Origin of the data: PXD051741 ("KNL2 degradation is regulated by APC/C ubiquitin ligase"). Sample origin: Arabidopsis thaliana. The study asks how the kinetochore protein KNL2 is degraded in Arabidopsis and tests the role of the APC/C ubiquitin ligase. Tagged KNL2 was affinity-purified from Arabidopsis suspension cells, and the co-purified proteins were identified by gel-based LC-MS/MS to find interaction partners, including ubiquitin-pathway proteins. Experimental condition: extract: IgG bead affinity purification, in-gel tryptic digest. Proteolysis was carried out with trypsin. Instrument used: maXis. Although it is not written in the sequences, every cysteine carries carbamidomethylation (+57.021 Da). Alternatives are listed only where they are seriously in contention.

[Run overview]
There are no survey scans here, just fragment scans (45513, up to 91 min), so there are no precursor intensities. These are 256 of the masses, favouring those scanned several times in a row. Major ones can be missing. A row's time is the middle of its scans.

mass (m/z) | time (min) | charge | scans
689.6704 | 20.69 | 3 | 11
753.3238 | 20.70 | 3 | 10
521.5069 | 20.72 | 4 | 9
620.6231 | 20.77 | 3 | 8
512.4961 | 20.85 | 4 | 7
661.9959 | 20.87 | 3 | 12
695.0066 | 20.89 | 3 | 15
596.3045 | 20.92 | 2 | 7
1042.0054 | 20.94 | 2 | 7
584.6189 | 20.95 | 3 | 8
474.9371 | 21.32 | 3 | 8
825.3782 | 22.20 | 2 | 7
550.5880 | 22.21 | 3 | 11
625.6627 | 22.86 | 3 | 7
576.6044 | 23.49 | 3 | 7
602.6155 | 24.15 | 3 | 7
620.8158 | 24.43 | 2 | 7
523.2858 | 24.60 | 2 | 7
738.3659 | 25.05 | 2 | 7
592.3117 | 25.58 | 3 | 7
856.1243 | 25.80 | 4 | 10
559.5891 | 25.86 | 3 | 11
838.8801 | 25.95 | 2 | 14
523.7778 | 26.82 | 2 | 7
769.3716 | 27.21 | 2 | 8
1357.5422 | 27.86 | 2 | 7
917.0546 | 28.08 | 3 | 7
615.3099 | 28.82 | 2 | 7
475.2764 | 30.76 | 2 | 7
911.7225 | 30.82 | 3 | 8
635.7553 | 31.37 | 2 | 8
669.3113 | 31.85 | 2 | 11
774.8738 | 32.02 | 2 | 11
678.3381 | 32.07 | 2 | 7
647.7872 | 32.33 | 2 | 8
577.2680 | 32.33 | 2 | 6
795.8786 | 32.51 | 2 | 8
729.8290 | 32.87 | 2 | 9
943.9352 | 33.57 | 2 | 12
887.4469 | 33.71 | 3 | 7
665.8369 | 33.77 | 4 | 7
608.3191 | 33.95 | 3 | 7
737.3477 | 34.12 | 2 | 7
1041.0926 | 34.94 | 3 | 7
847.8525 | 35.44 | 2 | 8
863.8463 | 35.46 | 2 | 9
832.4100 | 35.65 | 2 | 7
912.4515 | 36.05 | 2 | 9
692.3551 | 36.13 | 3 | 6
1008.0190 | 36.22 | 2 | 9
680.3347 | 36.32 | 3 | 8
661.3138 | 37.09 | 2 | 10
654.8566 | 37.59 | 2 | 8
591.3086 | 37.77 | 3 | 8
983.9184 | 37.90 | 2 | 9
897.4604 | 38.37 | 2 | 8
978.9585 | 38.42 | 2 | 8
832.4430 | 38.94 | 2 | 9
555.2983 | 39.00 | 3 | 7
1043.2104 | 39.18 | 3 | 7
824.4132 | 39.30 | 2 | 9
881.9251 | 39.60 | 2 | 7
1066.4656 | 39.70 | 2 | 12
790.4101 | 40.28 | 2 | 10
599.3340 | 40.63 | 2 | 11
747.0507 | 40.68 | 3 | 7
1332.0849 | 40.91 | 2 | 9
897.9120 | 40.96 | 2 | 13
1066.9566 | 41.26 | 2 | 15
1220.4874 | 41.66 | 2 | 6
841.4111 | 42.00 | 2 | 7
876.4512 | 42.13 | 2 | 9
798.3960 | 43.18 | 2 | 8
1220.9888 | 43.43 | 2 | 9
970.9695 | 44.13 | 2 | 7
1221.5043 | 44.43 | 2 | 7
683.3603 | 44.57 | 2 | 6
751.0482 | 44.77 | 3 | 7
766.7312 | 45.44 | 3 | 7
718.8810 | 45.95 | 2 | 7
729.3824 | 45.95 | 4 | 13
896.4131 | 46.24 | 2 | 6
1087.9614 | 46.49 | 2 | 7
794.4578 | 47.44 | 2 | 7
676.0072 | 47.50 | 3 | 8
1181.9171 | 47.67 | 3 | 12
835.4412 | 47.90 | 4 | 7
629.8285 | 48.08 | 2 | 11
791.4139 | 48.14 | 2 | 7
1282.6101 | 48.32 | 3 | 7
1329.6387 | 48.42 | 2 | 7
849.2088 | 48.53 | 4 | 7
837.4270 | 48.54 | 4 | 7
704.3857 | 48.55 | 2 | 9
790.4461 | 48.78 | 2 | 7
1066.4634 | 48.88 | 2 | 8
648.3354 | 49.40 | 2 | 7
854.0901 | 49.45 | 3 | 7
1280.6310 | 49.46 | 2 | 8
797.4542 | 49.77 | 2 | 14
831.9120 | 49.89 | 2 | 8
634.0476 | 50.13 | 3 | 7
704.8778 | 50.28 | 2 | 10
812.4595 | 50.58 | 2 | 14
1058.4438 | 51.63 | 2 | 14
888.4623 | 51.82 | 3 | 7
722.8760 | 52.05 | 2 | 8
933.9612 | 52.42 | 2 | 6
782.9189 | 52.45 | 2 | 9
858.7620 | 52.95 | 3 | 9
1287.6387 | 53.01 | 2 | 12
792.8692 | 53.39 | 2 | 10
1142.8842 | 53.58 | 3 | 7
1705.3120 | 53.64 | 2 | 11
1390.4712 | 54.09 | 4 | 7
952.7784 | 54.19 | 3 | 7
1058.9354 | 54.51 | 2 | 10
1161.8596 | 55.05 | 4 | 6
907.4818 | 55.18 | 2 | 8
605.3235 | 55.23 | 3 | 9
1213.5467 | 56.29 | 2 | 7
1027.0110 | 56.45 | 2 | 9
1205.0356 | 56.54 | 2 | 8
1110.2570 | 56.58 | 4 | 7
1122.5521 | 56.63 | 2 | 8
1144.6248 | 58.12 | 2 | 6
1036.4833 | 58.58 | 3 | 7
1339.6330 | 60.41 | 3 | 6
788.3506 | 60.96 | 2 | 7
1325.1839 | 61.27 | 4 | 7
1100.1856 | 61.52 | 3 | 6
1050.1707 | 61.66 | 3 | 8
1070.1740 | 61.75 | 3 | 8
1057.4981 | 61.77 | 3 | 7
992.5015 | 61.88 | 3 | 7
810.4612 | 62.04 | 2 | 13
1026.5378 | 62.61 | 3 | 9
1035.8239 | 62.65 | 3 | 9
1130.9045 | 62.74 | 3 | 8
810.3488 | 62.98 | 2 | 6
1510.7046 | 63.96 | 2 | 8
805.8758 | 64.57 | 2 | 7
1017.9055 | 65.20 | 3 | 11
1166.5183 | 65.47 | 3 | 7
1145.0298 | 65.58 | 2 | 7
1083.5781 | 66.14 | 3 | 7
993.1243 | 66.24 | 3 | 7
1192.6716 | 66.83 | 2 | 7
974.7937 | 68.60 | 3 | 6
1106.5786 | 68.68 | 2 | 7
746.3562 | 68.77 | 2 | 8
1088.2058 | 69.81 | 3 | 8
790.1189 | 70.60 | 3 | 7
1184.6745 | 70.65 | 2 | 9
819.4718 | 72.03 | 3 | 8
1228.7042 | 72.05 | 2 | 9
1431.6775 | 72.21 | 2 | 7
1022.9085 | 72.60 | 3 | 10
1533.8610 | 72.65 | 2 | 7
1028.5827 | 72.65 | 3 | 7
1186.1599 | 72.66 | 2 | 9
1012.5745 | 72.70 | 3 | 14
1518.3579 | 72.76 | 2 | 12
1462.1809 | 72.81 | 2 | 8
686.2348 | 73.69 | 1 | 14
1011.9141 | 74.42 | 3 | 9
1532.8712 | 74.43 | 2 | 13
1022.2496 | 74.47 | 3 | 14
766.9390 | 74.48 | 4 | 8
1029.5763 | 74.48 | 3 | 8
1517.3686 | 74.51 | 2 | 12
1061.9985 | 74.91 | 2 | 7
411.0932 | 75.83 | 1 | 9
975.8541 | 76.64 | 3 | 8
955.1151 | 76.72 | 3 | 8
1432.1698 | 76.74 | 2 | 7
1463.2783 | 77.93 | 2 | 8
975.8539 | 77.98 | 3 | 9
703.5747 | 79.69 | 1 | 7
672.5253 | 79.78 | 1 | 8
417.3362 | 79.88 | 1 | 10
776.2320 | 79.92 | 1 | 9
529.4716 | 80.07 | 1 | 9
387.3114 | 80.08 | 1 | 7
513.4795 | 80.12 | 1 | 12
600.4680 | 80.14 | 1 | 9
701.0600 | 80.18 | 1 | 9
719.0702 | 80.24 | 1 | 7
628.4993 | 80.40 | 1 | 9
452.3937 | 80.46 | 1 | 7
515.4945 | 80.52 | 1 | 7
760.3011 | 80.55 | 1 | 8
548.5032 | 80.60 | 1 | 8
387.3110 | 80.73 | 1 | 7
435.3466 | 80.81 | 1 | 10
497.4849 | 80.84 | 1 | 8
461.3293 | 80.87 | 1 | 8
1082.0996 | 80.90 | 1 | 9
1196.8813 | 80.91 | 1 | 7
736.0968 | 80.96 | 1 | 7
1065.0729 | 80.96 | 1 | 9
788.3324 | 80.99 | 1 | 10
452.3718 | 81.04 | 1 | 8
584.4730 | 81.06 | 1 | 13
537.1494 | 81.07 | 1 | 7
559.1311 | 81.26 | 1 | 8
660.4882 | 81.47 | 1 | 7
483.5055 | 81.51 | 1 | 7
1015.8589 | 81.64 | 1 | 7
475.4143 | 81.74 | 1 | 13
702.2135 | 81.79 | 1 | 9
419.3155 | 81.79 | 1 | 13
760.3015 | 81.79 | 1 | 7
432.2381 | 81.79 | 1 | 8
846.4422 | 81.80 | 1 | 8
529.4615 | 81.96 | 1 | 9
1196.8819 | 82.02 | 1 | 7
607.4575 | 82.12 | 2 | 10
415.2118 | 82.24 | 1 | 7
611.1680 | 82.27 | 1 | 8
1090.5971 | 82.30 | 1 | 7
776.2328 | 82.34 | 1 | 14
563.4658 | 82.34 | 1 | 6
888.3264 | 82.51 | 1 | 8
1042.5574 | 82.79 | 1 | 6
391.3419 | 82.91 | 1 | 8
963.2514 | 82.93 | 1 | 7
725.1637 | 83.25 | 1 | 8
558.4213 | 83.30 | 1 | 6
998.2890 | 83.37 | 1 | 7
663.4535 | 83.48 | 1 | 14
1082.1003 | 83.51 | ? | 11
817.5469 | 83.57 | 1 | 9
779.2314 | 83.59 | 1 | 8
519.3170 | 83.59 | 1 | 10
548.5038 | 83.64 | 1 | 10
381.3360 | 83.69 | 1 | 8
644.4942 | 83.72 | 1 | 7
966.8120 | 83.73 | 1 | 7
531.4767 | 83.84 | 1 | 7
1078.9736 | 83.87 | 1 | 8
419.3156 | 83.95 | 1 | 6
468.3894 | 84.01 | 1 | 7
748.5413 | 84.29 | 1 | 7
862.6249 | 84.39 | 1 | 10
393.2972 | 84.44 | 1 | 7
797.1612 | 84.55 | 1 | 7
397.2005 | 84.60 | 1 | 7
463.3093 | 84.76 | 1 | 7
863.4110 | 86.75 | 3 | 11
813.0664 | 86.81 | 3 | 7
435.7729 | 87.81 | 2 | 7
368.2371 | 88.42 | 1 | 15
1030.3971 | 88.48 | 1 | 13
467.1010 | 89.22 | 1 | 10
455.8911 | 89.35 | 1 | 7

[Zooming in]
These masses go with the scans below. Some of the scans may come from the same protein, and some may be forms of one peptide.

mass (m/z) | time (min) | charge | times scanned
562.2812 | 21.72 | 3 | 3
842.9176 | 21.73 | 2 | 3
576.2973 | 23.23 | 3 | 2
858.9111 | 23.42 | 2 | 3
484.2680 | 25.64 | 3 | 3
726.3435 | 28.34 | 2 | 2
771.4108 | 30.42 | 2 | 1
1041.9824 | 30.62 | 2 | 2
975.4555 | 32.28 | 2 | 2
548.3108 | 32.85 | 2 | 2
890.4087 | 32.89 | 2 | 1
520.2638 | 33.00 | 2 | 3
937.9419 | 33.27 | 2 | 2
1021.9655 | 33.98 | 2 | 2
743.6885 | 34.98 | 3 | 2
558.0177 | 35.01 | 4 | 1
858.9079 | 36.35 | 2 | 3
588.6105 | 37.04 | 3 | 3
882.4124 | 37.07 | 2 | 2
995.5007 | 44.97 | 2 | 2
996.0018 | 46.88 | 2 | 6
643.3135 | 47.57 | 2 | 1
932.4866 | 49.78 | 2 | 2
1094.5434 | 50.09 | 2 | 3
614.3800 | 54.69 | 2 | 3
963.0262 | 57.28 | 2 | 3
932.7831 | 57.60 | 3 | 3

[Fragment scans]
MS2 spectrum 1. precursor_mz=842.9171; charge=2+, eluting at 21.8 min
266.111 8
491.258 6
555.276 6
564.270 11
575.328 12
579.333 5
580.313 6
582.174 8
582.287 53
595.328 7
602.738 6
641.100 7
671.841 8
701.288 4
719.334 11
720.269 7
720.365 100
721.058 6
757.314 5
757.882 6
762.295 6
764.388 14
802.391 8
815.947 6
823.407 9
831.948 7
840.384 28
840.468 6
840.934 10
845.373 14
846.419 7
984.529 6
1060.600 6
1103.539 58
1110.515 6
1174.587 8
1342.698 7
Rank 1: SASPPAAPADSSAPPHPK
Estimated confidence: 90%
From: Peroxisomal membrane protein PEX14 (PEX14, Q9FXT6)
Fragment ions: 575.328 y5; 1103.539 y11; 1174.587 y12; 671.841 y14^2; 720.365 y15^2; 582.287 b7; 1110.515 b13; 564.270 b7-H2O

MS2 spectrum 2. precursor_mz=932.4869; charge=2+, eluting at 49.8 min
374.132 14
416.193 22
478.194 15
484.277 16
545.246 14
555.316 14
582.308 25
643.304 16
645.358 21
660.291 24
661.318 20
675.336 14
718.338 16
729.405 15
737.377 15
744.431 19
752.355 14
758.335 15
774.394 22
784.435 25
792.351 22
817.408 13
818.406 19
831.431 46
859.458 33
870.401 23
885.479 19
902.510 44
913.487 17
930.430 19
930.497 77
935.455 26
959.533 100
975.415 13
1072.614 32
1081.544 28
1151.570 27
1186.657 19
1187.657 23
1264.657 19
Rank 1: SGGFESLNLGPNVFNAIK
Estimated confidence: 90%
From: Putative DEAD-box ATP-dependent RNA helicase 29 (RH29, O49289)
Fragment ions: 902.510 y8; 959.533 y9; 1072.614 y10; 1186.657 y11; 478.194 b5; 792.351 b8; 885.479 y8-NH3; 1187.657 y11 M+1

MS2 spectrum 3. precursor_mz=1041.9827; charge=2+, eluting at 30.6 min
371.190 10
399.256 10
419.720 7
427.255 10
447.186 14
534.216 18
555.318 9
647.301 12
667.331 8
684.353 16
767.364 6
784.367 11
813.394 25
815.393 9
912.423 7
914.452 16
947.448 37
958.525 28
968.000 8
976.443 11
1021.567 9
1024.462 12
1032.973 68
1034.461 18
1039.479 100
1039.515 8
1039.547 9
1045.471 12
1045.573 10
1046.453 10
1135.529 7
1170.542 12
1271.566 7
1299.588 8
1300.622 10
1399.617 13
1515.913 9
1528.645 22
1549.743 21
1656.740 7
Rank 1: IAEIQEETEQQHISQEGN
Estimated confidence: 99%
From: Peroxisomal membrane protein PEX14 (PEX14, Q9FXT6)
Fragment ions: 447.186 y4; 534.216 y5; 647.301 y6; 784.367 y7; 912.423 y8; 1399.617 y12; 1528.645 y13; 1656.740 y14; 427.255 b4; 555.318 b5; 684.353 b6; 813.394 b7; 914.452 b8; 1299.588 b11; 1549.743 b13; 947.448 b16^2; 976.443 y17-H2O^2; 667.331 b6-NH3; 1032.973 precursor-H2O^2; 371.190 internal EIQ

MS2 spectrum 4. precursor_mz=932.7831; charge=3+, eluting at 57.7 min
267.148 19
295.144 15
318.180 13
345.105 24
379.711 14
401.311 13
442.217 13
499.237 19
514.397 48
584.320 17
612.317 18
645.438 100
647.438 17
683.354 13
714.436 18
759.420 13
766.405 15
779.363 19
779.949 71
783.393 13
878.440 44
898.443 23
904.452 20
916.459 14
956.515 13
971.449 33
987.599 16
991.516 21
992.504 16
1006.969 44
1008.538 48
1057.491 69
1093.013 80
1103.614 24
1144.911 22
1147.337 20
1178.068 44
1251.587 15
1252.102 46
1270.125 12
Rank 1: FFFGLATAPAHAEDDLDDAWLQFAK
Estimated confidence: 90%
From: Galactolipid galactosyltransferase SFR2, chloroplastic (SFR2, Q93Y07)
Fragment ions: 971.449 y17^2; 1006.969 y18^2; 1057.491 y19^2; 1093.013 y20^2; 1178.068 y22^2; 1251.587 y23^2; 295.144 b2; 442.217 b3; 499.237 b4; 612.317 b5; 683.354 b6; 267.148 a2; 584.320 a5; 318.180 internal FGL

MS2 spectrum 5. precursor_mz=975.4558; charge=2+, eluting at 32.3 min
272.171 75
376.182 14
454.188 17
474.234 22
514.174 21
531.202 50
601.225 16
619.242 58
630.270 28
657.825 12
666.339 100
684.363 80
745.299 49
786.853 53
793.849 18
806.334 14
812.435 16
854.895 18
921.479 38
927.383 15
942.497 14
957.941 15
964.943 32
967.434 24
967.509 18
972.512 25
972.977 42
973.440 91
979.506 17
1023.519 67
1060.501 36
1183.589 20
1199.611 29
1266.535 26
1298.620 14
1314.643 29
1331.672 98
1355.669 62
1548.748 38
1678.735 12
Rank 1: EINDM[+15.9949]PPNPNQPLSDPR
Estimated confidence: 90%
From: Peroxisomal membrane protein PEX14 (PEX14, Q9FXT6)
Fragment ions: 272.171 y2; 474.234 y4; 684.363 y6; 812.435 y7; 1023.519 y9; 1331.672 y12; 666.339 y12^2; 619.242 b5; 927.383 b8; 1266.535 b11; 1678.735 b15; 1314.643 y12-NH3; 657.825 y12-NH3^2; 454.188 b4-H2O; 601.225 b5-H2O

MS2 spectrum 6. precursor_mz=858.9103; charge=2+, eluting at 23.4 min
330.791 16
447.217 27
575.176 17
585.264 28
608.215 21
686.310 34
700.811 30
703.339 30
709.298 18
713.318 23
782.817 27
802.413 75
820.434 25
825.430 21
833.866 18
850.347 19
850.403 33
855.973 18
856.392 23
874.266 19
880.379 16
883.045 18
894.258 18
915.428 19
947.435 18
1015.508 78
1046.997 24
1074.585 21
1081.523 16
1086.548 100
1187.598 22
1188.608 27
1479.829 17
Rank 1: NATNETANVVQQGQDK
Estimated confidence: 90%
From: J domain-containing protein (AXX17_At5g52090, A0A178UPU4)
Fragment ions: 447.217 y4; 703.339 y6; 802.413 y7; 1015.508 y9; 1086.548 y10; 1187.598 y11; 915.428 b9; 686.310 y6-NH3; 850.403 precursor-NH3^2; 1188.608 y11 M+1

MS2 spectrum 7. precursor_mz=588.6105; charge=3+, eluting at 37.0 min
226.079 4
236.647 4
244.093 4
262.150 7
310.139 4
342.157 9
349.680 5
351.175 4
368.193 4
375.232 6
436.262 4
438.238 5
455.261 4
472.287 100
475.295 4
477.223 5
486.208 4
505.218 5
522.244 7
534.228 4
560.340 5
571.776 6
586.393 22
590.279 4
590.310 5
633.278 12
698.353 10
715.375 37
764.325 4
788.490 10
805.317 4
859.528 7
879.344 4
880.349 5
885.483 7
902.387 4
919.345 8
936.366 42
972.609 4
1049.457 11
Rank 1: FGHYQMDGLQDPLSR
Estimated confidence: 99%
From: Galactolipid galactosyltransferase SFR2, chloroplastic (SFR2, Q93Y07)
Fragment ions: 262.150 y2; 375.232 y3; 472.287 y4; 236.647 y4^2; 715.375 y6; 885.483 y8; 342.157 b3; 505.218 b4; 633.278 b5; 764.325 b6; 879.344 b7; 936.366 b8; 1049.457 b9; 455.261 y4-NH3; 698.353 y6-NH3; 349.680 y6-NH3^2; 919.345 b8-NH3; 477.223 a4; 244.093 internal QD; 486.208 internal GHYQ

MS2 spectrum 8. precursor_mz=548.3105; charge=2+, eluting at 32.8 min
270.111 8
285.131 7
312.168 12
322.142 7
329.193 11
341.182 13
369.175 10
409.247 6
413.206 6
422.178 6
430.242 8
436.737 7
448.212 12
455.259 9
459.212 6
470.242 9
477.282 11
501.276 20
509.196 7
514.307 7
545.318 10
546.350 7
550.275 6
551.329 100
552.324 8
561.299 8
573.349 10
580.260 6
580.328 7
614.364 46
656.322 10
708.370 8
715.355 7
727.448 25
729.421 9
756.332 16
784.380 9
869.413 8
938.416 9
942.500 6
Rank 1: GPDVIIATPGR
Estimated confidence: 99%
From: Putative DEAD-box ATP-dependent RNA helicase 29 (RH29, O49289)
Fragment ions: 329.193 y3; 430.242 y4; 501.276 y5; 614.364 y6; 727.448 y7; 270.111 b3; 369.175 b4; 312.168 y3-NH3; 341.182 a4

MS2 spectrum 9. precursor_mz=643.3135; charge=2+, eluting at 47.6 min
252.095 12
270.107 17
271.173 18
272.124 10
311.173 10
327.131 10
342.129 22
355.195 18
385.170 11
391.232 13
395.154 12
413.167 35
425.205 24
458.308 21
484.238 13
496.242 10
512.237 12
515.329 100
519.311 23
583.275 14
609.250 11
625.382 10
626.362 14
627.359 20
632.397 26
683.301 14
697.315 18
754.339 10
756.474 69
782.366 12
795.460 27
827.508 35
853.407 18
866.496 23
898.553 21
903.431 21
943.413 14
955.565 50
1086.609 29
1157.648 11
Rank 1: DPGIPNDWPFK
Estimated confidence: 90%
From: Guanine nucleotide-binding protein-like NSN1 (NSN1, Q9M8Z5)
Fragment ions: 391.232 y3; 903.431 y7; 270.107 b3; 252.095 b3-H2O

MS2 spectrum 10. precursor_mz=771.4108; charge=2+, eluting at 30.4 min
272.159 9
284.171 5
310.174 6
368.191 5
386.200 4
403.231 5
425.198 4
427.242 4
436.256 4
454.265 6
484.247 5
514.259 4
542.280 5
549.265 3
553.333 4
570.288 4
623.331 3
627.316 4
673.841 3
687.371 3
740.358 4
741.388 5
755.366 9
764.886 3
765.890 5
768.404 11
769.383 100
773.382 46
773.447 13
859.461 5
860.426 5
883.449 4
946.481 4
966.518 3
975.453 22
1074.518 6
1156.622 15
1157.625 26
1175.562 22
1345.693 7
Rank 1: ADAKPSLAEEAVAAAK
Estimated confidence: 90%
From: Peroxisomal membrane protein PEX14 (PEX14, Q9FXT6)
Fragment ions: 859.461 y9; 1156.622 y12; 386.200 b4; 570.288 b6; 883.449 b9; 627.316 b13^2; 272.159 y3-NH3; 368.191 b4-H2O

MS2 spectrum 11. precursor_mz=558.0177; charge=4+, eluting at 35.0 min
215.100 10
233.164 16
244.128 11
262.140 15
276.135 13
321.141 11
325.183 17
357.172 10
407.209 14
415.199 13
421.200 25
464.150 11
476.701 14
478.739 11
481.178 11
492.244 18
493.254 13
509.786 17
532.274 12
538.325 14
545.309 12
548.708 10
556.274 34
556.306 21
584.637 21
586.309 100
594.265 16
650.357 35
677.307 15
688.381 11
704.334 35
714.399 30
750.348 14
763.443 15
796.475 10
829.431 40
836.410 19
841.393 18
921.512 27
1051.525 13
Rank 1: GVDNHNLMYADGLDKPQWR
Estimated confidence: 60%
Next best: another sequence or form (confidence 40%)
From: Galactolipid galactosyltransferase SFR2, chloroplastic (SFR2, Q93Y07), if the peptide is right
Fragment ions: 586.309 y4; 714.399 y5; 829.431 y6; 750.348 b7; 244.128 a3; 481.178 internal DNHN

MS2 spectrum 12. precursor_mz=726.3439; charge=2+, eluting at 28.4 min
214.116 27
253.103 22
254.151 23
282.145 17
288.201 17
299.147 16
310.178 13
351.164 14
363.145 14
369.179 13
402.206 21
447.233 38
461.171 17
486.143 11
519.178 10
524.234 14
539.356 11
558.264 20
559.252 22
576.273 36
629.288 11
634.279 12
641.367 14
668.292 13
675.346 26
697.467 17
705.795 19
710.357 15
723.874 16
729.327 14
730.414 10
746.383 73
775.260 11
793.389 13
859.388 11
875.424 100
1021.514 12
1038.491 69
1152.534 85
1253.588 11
Rank 1: EAVNYEAVEHYK
Estimated confidence: 99%
From: Galactolipid galactosyltransferase SFR2, chloroplastic (SFR2, Q93Y07)
Fragment ions: 310.178 y2; 447.233 y3; 576.273 y4; 675.346 y5; 746.383 y6; 875.424 y7; 1038.491 y8; 1152.534 y9; 558.264 y4-H2O; 282.145 b3-H2O; 559.252 b5-H2O; 859.388 b8-NH3

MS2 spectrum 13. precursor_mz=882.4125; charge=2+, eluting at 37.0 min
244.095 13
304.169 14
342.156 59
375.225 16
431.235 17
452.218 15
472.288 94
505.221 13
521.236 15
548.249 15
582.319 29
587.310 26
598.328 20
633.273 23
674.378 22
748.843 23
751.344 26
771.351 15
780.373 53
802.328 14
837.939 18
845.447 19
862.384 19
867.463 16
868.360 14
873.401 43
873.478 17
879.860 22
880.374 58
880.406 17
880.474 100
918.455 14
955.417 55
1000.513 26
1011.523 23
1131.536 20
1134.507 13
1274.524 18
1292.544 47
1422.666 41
Same neutral mass as scan 7, in a different charge state and at about the same time. Recurring here: that scan's b3, b4, b5 and y4.
Rank 1: FGHYQMDGLQDPLSR
Estimated confidence: 99%
From: Galactolipid galactosyltransferase SFR2, chloroplastic (SFR2, Q93Y07)
Fragment ions: 472.288 y4; 587.310 y5; 1000.513 y9; 1131.536 y10; 1422.666 y12; 780.373 y13^2; 342.156 b3; 505.221 b4; 633.273 b5; 1292.544 b11; 867.463 y8-H2O; 771.351 y13-H2O^2; 1274.524 b11-H2O; 873.401 precursor-H2O^2; 244.095 internal QD

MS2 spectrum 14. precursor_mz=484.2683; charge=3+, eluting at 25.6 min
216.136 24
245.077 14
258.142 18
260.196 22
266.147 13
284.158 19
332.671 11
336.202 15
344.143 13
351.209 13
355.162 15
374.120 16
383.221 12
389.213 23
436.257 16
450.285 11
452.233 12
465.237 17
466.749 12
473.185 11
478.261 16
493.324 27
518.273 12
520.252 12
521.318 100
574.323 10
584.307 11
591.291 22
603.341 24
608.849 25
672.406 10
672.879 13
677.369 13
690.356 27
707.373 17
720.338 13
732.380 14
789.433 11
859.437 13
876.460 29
Rank 1: PVRPAPTEDEVLK
Estimated confidence: 99%
From: Putative DEAD-box ATP-dependent RNA helicase 29 (RH29, O49289)
Fragment ions: 260.196 y2; 603.341 y5; 732.380 y6; 677.369 y12^2; 450.285 b4; 521.318 b5; 336.202 b3-NH3; 351.209 b7-H2O^2; 493.324 a5; 478.261 precursor-H2O^3; 344.143 internal DEV; 374.120 internal EDE; 473.185 internal EDEV

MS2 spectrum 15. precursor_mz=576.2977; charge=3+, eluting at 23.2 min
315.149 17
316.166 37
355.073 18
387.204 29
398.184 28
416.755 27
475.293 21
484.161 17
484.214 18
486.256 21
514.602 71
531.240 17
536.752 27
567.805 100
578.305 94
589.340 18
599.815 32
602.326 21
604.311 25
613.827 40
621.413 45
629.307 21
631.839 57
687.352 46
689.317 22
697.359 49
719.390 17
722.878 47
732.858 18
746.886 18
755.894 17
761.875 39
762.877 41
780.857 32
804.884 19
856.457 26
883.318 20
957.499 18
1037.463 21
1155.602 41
Rank 1: ANPAFAPTTHSDELKK
Estimated confidence: 90%
From: M phase phosphoprotein 10 (MPP10, Q9FJY5)
Fragment ions: 719.390 y6; 856.457 y7; 957.499 y8; 1155.602 y10; 578.305 y10^2; 613.827 y11^2; 687.352 y12^2; 722.878 y13^2; 514.602 y14^3; 762.877 y14-NH3^2; 484.214 b5-NH3; 316.166 internal PAF; 387.204 internal PAFA; 486.256 internal DELK

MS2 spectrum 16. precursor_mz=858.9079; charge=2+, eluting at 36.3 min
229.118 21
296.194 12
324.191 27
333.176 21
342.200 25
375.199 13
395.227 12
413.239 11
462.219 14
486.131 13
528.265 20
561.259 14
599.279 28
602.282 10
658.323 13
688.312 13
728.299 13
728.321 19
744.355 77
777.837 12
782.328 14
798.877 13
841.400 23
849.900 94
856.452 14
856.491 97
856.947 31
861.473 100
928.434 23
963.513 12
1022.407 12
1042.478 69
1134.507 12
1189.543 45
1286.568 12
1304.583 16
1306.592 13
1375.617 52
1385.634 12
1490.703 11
Rank 1: EVLADFNSIEHEEGK
Estimated confidence: 99%
From: Galactolipid galactosyltransferase SFR2, chloroplastic (SFR2, Q93Y07)
Fragment ions: 333.176 y3; 462.219 y4; 599.279 y5; 728.321 y6; 841.400 y7; 928.434 y8; 1042.478 y9; 1189.543 y10; 1304.583 y11; 1375.617 y12; 688.312 y12^2; 229.118 b2; 342.200 b3; 413.239 b4; 528.265 b5; 1286.568 y11-H2O; 324.191 b3-H2O; 395.227 b4-H2O; 849.900 precursor-H2O^2

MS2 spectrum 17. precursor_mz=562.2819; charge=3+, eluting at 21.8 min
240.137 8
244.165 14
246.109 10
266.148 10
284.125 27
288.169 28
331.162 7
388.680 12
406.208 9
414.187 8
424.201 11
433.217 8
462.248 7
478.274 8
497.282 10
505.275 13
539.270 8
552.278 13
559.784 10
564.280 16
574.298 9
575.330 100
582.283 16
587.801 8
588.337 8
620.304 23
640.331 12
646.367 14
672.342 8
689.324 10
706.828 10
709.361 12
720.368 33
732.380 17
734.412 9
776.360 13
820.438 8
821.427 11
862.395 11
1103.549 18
The same neutral mass as scan 1, in a different charge state and at about the same time. Recurring here: that scan's b7, y5, y11 and y15^2.
Rank 1: SASPPAAPADSSAPPHPK
Estimated confidence: 90%
From: Peroxisomal membrane protein PEX14 (PEX14, Q9FXT6)
Fragment ions: 244.165 y2; 478.274 y4; 575.330 y5; 288.169 y5^2; 646.367 y6; 820.438 y8; 1103.549 y11; 552.278 y11^2; 587.801 y12^2; 720.368 y15^2; 246.109 b3; 582.283 b7; 564.280 b7-H2O; 240.137 internal PAA; 266.148 internal PPA; 284.125 internal PAD; 505.275 internal PPAAPA

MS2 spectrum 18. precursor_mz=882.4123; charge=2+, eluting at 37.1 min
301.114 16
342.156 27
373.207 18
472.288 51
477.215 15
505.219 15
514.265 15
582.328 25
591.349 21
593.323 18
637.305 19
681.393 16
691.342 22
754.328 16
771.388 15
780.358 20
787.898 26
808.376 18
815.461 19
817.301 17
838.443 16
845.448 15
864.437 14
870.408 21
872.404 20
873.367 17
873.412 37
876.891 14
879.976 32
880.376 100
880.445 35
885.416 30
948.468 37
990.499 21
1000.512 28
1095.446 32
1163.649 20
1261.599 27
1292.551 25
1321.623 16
Same neutral mass as scan 7, in a different charge state and at about the same time. Recurring here: that scan's b3, b4 and y4.
Rank 1: FGHYQMDGLQDPLSR
Estimated confidence: 90%
From: Galactolipid galactosyltransferase SFR2, chloroplastic (SFR2, Q93Y07)
Fragment ions: 472.288 y4; 1000.512 y9; 780.358 y13^2; 342.156 b3; 505.219 b4; 1292.551 b11; 873.412 precursor-H2O^2

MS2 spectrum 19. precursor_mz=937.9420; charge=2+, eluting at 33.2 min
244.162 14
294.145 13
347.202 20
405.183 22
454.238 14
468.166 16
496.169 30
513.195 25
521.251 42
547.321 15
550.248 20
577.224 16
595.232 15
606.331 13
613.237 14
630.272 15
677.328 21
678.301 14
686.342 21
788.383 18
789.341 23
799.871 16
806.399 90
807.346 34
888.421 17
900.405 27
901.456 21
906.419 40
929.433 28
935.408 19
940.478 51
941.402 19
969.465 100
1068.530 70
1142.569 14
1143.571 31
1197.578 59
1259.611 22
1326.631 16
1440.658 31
Rank 1: IYSADQEVYN[+0.9840]GSVTTAR
Estimated confidence: 85%
Next best: another sequence or form (confidence 15%)
From: Peroxisomal membrane protein PEX14 (PEX14, Q9FXT6)
Fragment ions: 347.202 y3; 547.321 y5; 806.399 y8; 969.465 y9; 1068.530 y10; 1197.578 y11; 1440.658 y13; 799.871 y15^2; 550.248 b5; 678.301 b6; 807.346 b7; 906.419 b8; 788.383 y8-H2O; 789.341 b7-H2O; 888.421 b8-H2O; 929.433 precursor-NH3^2

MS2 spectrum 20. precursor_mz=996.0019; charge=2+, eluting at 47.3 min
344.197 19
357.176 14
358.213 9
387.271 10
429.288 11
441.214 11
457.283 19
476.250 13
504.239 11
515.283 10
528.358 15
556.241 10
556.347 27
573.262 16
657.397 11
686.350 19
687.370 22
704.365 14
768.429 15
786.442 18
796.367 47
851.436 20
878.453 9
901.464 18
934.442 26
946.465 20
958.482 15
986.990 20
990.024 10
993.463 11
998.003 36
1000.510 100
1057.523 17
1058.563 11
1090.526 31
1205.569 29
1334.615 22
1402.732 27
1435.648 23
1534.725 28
Rank 1: VPFIVTEN[+0.9840]GVSDETDVIR
Estimated confidence: 99%
From: Galactolipid galactosyltransferase SFR2, chloroplastic (SFR2, Q93Y07)
Fragment ions: 387.271 y3; 934.442 y8; 1090.526 y10; 1205.569 y11; 1334.615 y12; 1435.648 y13; 1534.725 y14; 946.465 y17^2; 344.197 b3; 457.283 b4; 556.347 b5; 657.397 b6; 786.442 b7; 901.464 b8; 958.482 b9; 768.429 b7-H2O; 429.288 a4; 528.358 a5; 986.990 precursor-H2O^2; 358.213 internal PFI; 687.370 internal PFIVTE

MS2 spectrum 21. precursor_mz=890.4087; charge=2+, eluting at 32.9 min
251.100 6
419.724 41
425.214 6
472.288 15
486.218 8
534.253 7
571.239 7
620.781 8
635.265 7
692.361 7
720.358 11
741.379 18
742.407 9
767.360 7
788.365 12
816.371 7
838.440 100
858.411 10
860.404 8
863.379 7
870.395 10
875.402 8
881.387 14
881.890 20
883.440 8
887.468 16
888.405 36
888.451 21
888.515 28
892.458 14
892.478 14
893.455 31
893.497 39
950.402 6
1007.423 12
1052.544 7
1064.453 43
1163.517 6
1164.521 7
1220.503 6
Rank 1: FGHYQM[+15.9949]DGLQDPLSR
Estimated confidence: 60%
Next best: another sequence or form (confidence 40%)
From: Galactolipid galactosyltransferase SFR2, chloroplastic (SFR2, Q93Y07), if the peptide is right
Fragment ions: 472.288 y4; 788.365 y13^2; 858.411 precursor-CH4SO^2; 881.387 precursor-H2O^2; 881.890 precursor-NH3^2

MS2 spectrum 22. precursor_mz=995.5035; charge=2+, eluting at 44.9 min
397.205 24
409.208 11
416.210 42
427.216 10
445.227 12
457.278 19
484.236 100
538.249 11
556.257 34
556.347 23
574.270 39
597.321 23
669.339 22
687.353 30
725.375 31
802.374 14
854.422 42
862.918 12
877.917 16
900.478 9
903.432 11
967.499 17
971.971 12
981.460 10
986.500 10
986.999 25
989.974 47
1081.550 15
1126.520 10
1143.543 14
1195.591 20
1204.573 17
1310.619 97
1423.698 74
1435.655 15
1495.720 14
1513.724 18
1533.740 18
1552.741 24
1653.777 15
Against scan 20, this peptide measures about 1.00 Da lighter. Shared peaks include scan 20's b4 and b5. Moved by the same mass: scan 20's b8 to 900.478, y11 to 1204.573, y14 to 1533.740.
Rank 1: VPFIVTENGVSDETDVIR
Estimated confidence: 60%
Next best: another sequence or form (confidence 40%)
From: Galactolipid galactosyltransferase SFR2, chloroplastic (SFR2, Q93Y07), if the peptide is right
Fragment ions: 1204.573 y11; 1533.740 y14; 457.278 b4; 556.347 b5; 900.478 b8; 986.500 precursor-H2O^2; 986.999 precursor-NH3^2

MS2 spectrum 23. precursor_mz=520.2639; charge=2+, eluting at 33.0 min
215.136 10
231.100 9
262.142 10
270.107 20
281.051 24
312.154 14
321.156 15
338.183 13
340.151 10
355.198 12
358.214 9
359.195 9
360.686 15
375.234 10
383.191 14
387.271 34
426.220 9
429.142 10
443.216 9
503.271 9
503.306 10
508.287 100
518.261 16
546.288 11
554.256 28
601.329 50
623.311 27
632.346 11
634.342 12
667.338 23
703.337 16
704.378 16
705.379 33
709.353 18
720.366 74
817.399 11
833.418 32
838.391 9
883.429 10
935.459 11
Rank 1: GVYPDGLYR
Estimated confidence: 95%
From: Galactolipid galactosyltransferase SFR2, chloroplastic (SFR2, Q93Y07)
Fragment ions: 338.183 y2; 508.287 y4; 623.311 y5; 720.366 y6; 360.686 y6^2; 883.429 y7; 321.156 y2-NH3; 703.337 y6-NH3; 270.107 internal PDG; 383.191 internal PDGL

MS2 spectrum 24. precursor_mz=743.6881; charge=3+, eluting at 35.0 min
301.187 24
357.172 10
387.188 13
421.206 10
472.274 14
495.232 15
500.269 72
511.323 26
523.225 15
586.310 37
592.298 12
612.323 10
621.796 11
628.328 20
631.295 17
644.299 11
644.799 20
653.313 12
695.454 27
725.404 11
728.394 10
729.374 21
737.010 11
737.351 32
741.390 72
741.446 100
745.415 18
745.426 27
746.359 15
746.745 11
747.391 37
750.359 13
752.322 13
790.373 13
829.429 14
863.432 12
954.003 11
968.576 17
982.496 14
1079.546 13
Rank 1: GVDNHNLMYADGLDKPQWR
Estimated confidence: 80%
Next best: another sequence or form (confidence 20%)
From: Galactolipid galactosyltransferase SFR2, chloroplastic (SFR2, Q93Y07), if the peptide is right
Fragment ions: 586.310 y4; 829.429 y6; 500.269 y8^2; 653.313 y16^3; 523.225 b5; 750.359 b7; 982.496 y8-NH3; 495.232 a5

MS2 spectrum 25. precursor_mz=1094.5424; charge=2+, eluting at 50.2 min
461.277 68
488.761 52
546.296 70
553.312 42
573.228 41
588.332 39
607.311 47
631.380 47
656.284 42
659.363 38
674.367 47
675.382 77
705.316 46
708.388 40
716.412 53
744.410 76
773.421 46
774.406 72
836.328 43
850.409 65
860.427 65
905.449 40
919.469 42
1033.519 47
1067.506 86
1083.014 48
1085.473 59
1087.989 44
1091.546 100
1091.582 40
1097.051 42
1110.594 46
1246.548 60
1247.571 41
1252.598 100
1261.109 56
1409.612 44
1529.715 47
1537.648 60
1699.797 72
Rank 1: LDFIGINYYGQEAVCGAGLK
Estimated confidence: 90%
From: Galactolipid galactosyltransferase SFR2, chloroplastic (SFR2, Q93Y07)
Fragment ions: 1252.598 y12; 1529.715 y14; 1699.797 y16; 850.409 y16^2; 546.296 b5; 659.363 b6; 773.421 b7; 919.469 b8-NH3; 631.380 a6

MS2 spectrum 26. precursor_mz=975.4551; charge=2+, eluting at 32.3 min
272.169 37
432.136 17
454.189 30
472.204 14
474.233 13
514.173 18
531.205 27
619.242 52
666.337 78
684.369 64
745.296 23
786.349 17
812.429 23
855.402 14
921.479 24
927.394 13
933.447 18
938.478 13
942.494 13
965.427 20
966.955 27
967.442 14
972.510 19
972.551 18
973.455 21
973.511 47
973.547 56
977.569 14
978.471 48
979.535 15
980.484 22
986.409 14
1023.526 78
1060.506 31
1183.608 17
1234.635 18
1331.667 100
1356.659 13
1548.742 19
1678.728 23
The same precursor as scan 5 and at about the same time. Recurring here: scan 5's b15, y2, y4, y6, y7, y9, y12 and y12^2.
Rank 1: EINDM[+15.9949]PPNPNQPLSDPR
Estimated confidence: 99%
From: Peroxisomal membrane protein PEX14 (PEX14, Q9FXT6)
Fragment ions: 272.169 y2; 474.233 y4; 684.369 y6; 812.429 y7; 1023.526 y9; 1234.635 y11; 1331.667 y12; 666.337 y12^2; 472.204 b4; 619.242 b5; 927.394 b8; 1678.728 b15; 454.189 b4-H2O; 966.955 precursor-NH3^2

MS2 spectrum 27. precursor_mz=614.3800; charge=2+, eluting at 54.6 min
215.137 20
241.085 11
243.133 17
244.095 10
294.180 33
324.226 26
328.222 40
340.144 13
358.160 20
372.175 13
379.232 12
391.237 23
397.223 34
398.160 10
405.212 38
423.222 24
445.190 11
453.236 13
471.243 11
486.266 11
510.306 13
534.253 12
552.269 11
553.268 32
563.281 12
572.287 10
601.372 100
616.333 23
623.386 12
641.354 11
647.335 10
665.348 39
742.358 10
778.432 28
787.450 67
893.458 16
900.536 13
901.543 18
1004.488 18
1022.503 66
Rank 1: TLLIWPLIMK
Estimated confidence: 99%
From: Galactolipid galactosyltransferase SFR2, chloroplastic (SFR2, Q93Y07)
Fragment ions: 391.237 y3; 601.372 y5; 787.450 y6; 900.536 y7; 215.137 b2; 328.222 b3; 324.226 internal PLI; 397.223 internal IWP; 510.306 internal LIWP

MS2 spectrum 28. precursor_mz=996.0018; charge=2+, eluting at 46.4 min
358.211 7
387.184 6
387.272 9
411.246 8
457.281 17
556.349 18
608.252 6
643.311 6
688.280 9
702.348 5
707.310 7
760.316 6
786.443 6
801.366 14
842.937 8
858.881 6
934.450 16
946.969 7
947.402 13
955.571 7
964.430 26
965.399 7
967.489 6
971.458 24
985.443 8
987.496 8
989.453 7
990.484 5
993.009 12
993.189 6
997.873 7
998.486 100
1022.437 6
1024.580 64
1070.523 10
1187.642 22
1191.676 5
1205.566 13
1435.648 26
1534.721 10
The same precursor as scan 20. The peaks in common include that scan's b4, b5, b7, y3, y8, y11, y13 and y14.
Rank 1: VPFIVTEN[+0.9840]GVSDETDVIR
Estimated confidence: 85%
Next best: another sequence or form (confidence 15%)
From: Galactolipid galactosyltransferase SFR2, chloroplastic (SFR2, Q93Y07)
Fragment ions: 387.272 y3; 934.450 y8; 1205.566 y11; 1435.648 y13; 1534.721 y14; 457.281 b4; 556.349 b5; 786.443 b7; 987.496 precursor-NH3^2; 358.211 internal PFI

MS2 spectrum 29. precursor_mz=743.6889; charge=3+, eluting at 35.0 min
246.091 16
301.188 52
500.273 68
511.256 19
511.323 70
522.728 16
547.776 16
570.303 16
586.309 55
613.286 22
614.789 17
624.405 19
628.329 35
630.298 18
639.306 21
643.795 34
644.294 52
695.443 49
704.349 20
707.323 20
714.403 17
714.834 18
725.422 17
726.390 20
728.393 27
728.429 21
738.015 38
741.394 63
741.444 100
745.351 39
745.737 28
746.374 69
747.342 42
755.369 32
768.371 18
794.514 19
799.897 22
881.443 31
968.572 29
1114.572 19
Rank 1: GVDNHNLMYADGLDKPQWR
Estimated confidence: 75%
Next best: another sequence or form (confidence 25%)
From: Galactolipid galactosyltransferase SFR2, chloroplastic (SFR2, Q93Y07), if the peptide is right
Fragment ions: 586.309 y4; 714.403 y5; 500.273 y8^2; 1114.572 y9; 522.728 b9^2; 738.015 precursor-NH3^3

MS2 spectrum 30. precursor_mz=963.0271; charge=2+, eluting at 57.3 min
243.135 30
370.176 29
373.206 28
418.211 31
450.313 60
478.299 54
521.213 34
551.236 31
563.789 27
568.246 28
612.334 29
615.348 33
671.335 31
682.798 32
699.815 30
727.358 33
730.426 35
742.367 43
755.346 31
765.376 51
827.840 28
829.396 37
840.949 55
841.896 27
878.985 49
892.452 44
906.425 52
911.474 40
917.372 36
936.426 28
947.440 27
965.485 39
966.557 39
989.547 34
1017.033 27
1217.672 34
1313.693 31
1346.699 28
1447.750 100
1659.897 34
Rank 1: PAPVITEEVTASLEDLIK
Estimated confidence: 90%
From: M phase phosphoprotein 10 (MPP10, Q9FJY5)
Fragment ions: 730.426 y6; 989.547 y9; 1217.672 y11; 1346.699 y12; 1447.750 y13; 1659.897 y15; 878.985 y16^2; 478.299 b5; 373.206 internal TASL

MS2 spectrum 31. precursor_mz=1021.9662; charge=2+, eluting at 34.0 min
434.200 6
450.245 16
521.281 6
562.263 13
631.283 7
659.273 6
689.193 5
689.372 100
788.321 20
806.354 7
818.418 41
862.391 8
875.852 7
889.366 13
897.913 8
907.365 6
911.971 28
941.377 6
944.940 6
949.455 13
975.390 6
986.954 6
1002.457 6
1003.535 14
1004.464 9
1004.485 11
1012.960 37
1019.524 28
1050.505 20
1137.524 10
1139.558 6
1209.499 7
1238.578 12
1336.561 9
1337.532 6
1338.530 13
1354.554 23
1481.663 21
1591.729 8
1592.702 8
Rank 1: FTANQNETSTMEPAAFQR
Estimated confidence: 99%
From: Peroxisomal membrane protein PEX14 (PEX14, Q9FXT6)
Fragment ions: 450.245 y3; 521.281 y4; 689.372 y6; 818.418 y7; 949.455 y8; 1050.505 y9; 1137.524 y10; 1238.578 y11; 1481.663 y13; 862.391 y15^2; 897.913 y16^2; 434.200 b4; 562.263 b5; 1354.554 b12; 1591.729 y14-H2O; 1592.702 y14-NH3; 659.273 b6-NH3; 788.321 b7-NH3; 889.366 b8-NH3; 1336.561 b12-H2O; 1337.532 b12-NH3; 1012.960 precursor-H2O^2

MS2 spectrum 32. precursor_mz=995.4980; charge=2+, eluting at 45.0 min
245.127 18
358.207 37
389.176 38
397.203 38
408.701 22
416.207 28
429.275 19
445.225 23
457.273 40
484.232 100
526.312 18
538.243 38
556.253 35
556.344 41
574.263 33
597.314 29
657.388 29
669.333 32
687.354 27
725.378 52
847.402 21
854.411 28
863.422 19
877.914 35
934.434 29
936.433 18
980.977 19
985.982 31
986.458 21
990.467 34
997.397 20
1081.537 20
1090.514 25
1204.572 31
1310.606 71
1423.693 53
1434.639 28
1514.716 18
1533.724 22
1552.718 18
Relative to scan 28, this peptide measures about 1.01 Da lighter. Shared peaks include that scan's b4, b5 and y8. Moved by the same mass: that scan's y11 to 1204.572, y13 to 1434.639, y14 to 1533.724.
Rank 1: VPFIVTENGVSDETDVIR
Estimated confidence: 80%
Next best: another sequence or form (confidence 20%)
From: Galactolipid galactosyltransferase SFR2, chloroplastic (SFR2, Q93Y07), if the peptide is right
Fragment ions: 847.402 y7; 934.434 y8; 1090.514 y10; 1204.572 y11; 1434.639 y13; 1533.724 y14; 457.273 b4; 556.344 b5; 657.388 b6

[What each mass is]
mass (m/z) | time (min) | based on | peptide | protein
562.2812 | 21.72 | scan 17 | SASPPAAPADSSAPPHPK | PEX14
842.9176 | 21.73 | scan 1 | SASPPAAPADSSAPPHPK | PEX14
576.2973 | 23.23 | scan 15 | ANPAFAPTTHSDELKK | MPP10
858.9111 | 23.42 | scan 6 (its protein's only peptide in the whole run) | NATNETANVVQQGQDK | J domain-containing protein (A0A178UPU4) (rests on one peptide)
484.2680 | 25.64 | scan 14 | PVRPAPTEDEVLK | RH29
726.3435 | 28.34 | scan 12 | EAVNYEAVEHYK | SFR2
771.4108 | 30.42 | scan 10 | ADAKPSLAEEAVAAAK | PEX14
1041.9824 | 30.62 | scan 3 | IAEIQEETEQQHISQEGN | PEX14
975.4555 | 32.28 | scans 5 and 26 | EINDM[+15.9949]PPNPNQPLSDPR | PEX14
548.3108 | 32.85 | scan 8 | GPDVIIATPGR | RH29
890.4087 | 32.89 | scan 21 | FGHYQM[+15.9949]DGLQDPLSR (uncertain) | SFR2, if the peptide is right
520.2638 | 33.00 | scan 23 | GVYPDGLYR | SFR2
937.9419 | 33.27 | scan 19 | IYSADQEVYN[+0.9840]GSVTTAR | PEX14
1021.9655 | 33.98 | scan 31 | FTANQNETSTMEPAAFQR | PEX14
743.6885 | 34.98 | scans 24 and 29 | GVDNHNLMYADGLDKPQWR (uncertain) | SFR2, if the peptide is right
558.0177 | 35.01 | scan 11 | GVDNHNLMYADGLDKPQWR (uncertain) | SFR2, if the peptide is right
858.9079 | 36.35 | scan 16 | EVLADFNSIEHEEGK | SFR2
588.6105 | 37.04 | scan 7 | FGHYQMDGLQDPLSR | SFR2
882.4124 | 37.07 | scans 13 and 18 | FGHYQMDGLQDPLSR | SFR2
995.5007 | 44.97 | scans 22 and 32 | VPFIVTENGVSDETDVIR (uncertain) | SFR2, if the peptide is right
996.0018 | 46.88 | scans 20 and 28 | VPFIVTEN[+0.9840]GVSDETDVIR | SFR2
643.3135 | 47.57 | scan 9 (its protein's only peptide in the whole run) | DPGIPNDWPFK | NSN1 (rests on one peptide)
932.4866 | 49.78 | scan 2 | SGGFESLNLGPNVFNAIK | RH29
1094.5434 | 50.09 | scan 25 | LDFIGINYYGQEAVCGAGLK | SFR2
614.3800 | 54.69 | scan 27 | TLLIWPLIMK | SFR2
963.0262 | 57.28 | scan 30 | PAPVITEEVTASLEDLIK | MPP10
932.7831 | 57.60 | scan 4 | FFFGLATAPAHAEDDLDDAWLQFAK | SFR2

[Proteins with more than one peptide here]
- Scans 1, 3, 5, 10, 17, 19, 26 and 31: 6 peptides of Peroxisomal membrane protein PEX14 (PEX14, Q9FXT6). These scans cover residues 200-215, 276-292, 310-327, 347-363, 407-424 and 490-507 of its 507 residues.
- Scans 2, 8 and 14: 3 peptides of Putative DEAD-box ATP-dependent RNA helicase 29 (RH29, O49289). These scans cover residues 27-44, 148-158 and 393-405 of its 845 residues.
- Scans 4, 7, 12, 13, 16, 18, 20, 23, 25, 27 and 28: 8 peptides of Galactolipid galactosyltransferase SFR2, chloroplastic (SFR2, Q93Y07). These scans cover residues 46-85, 192-203, 369-388, 401-409, 423-440, 568-582 and 586-595 of its 622 residues. Scans 11, 21, 22, 24, 29 and 32 may belong here too.
- Scans 15 and 30: 2 peptides of M phase phosphoprotein 10 (MPP10, Q9FJY5). These scans cover residues 335-352 and 401-416 of its 524 residues.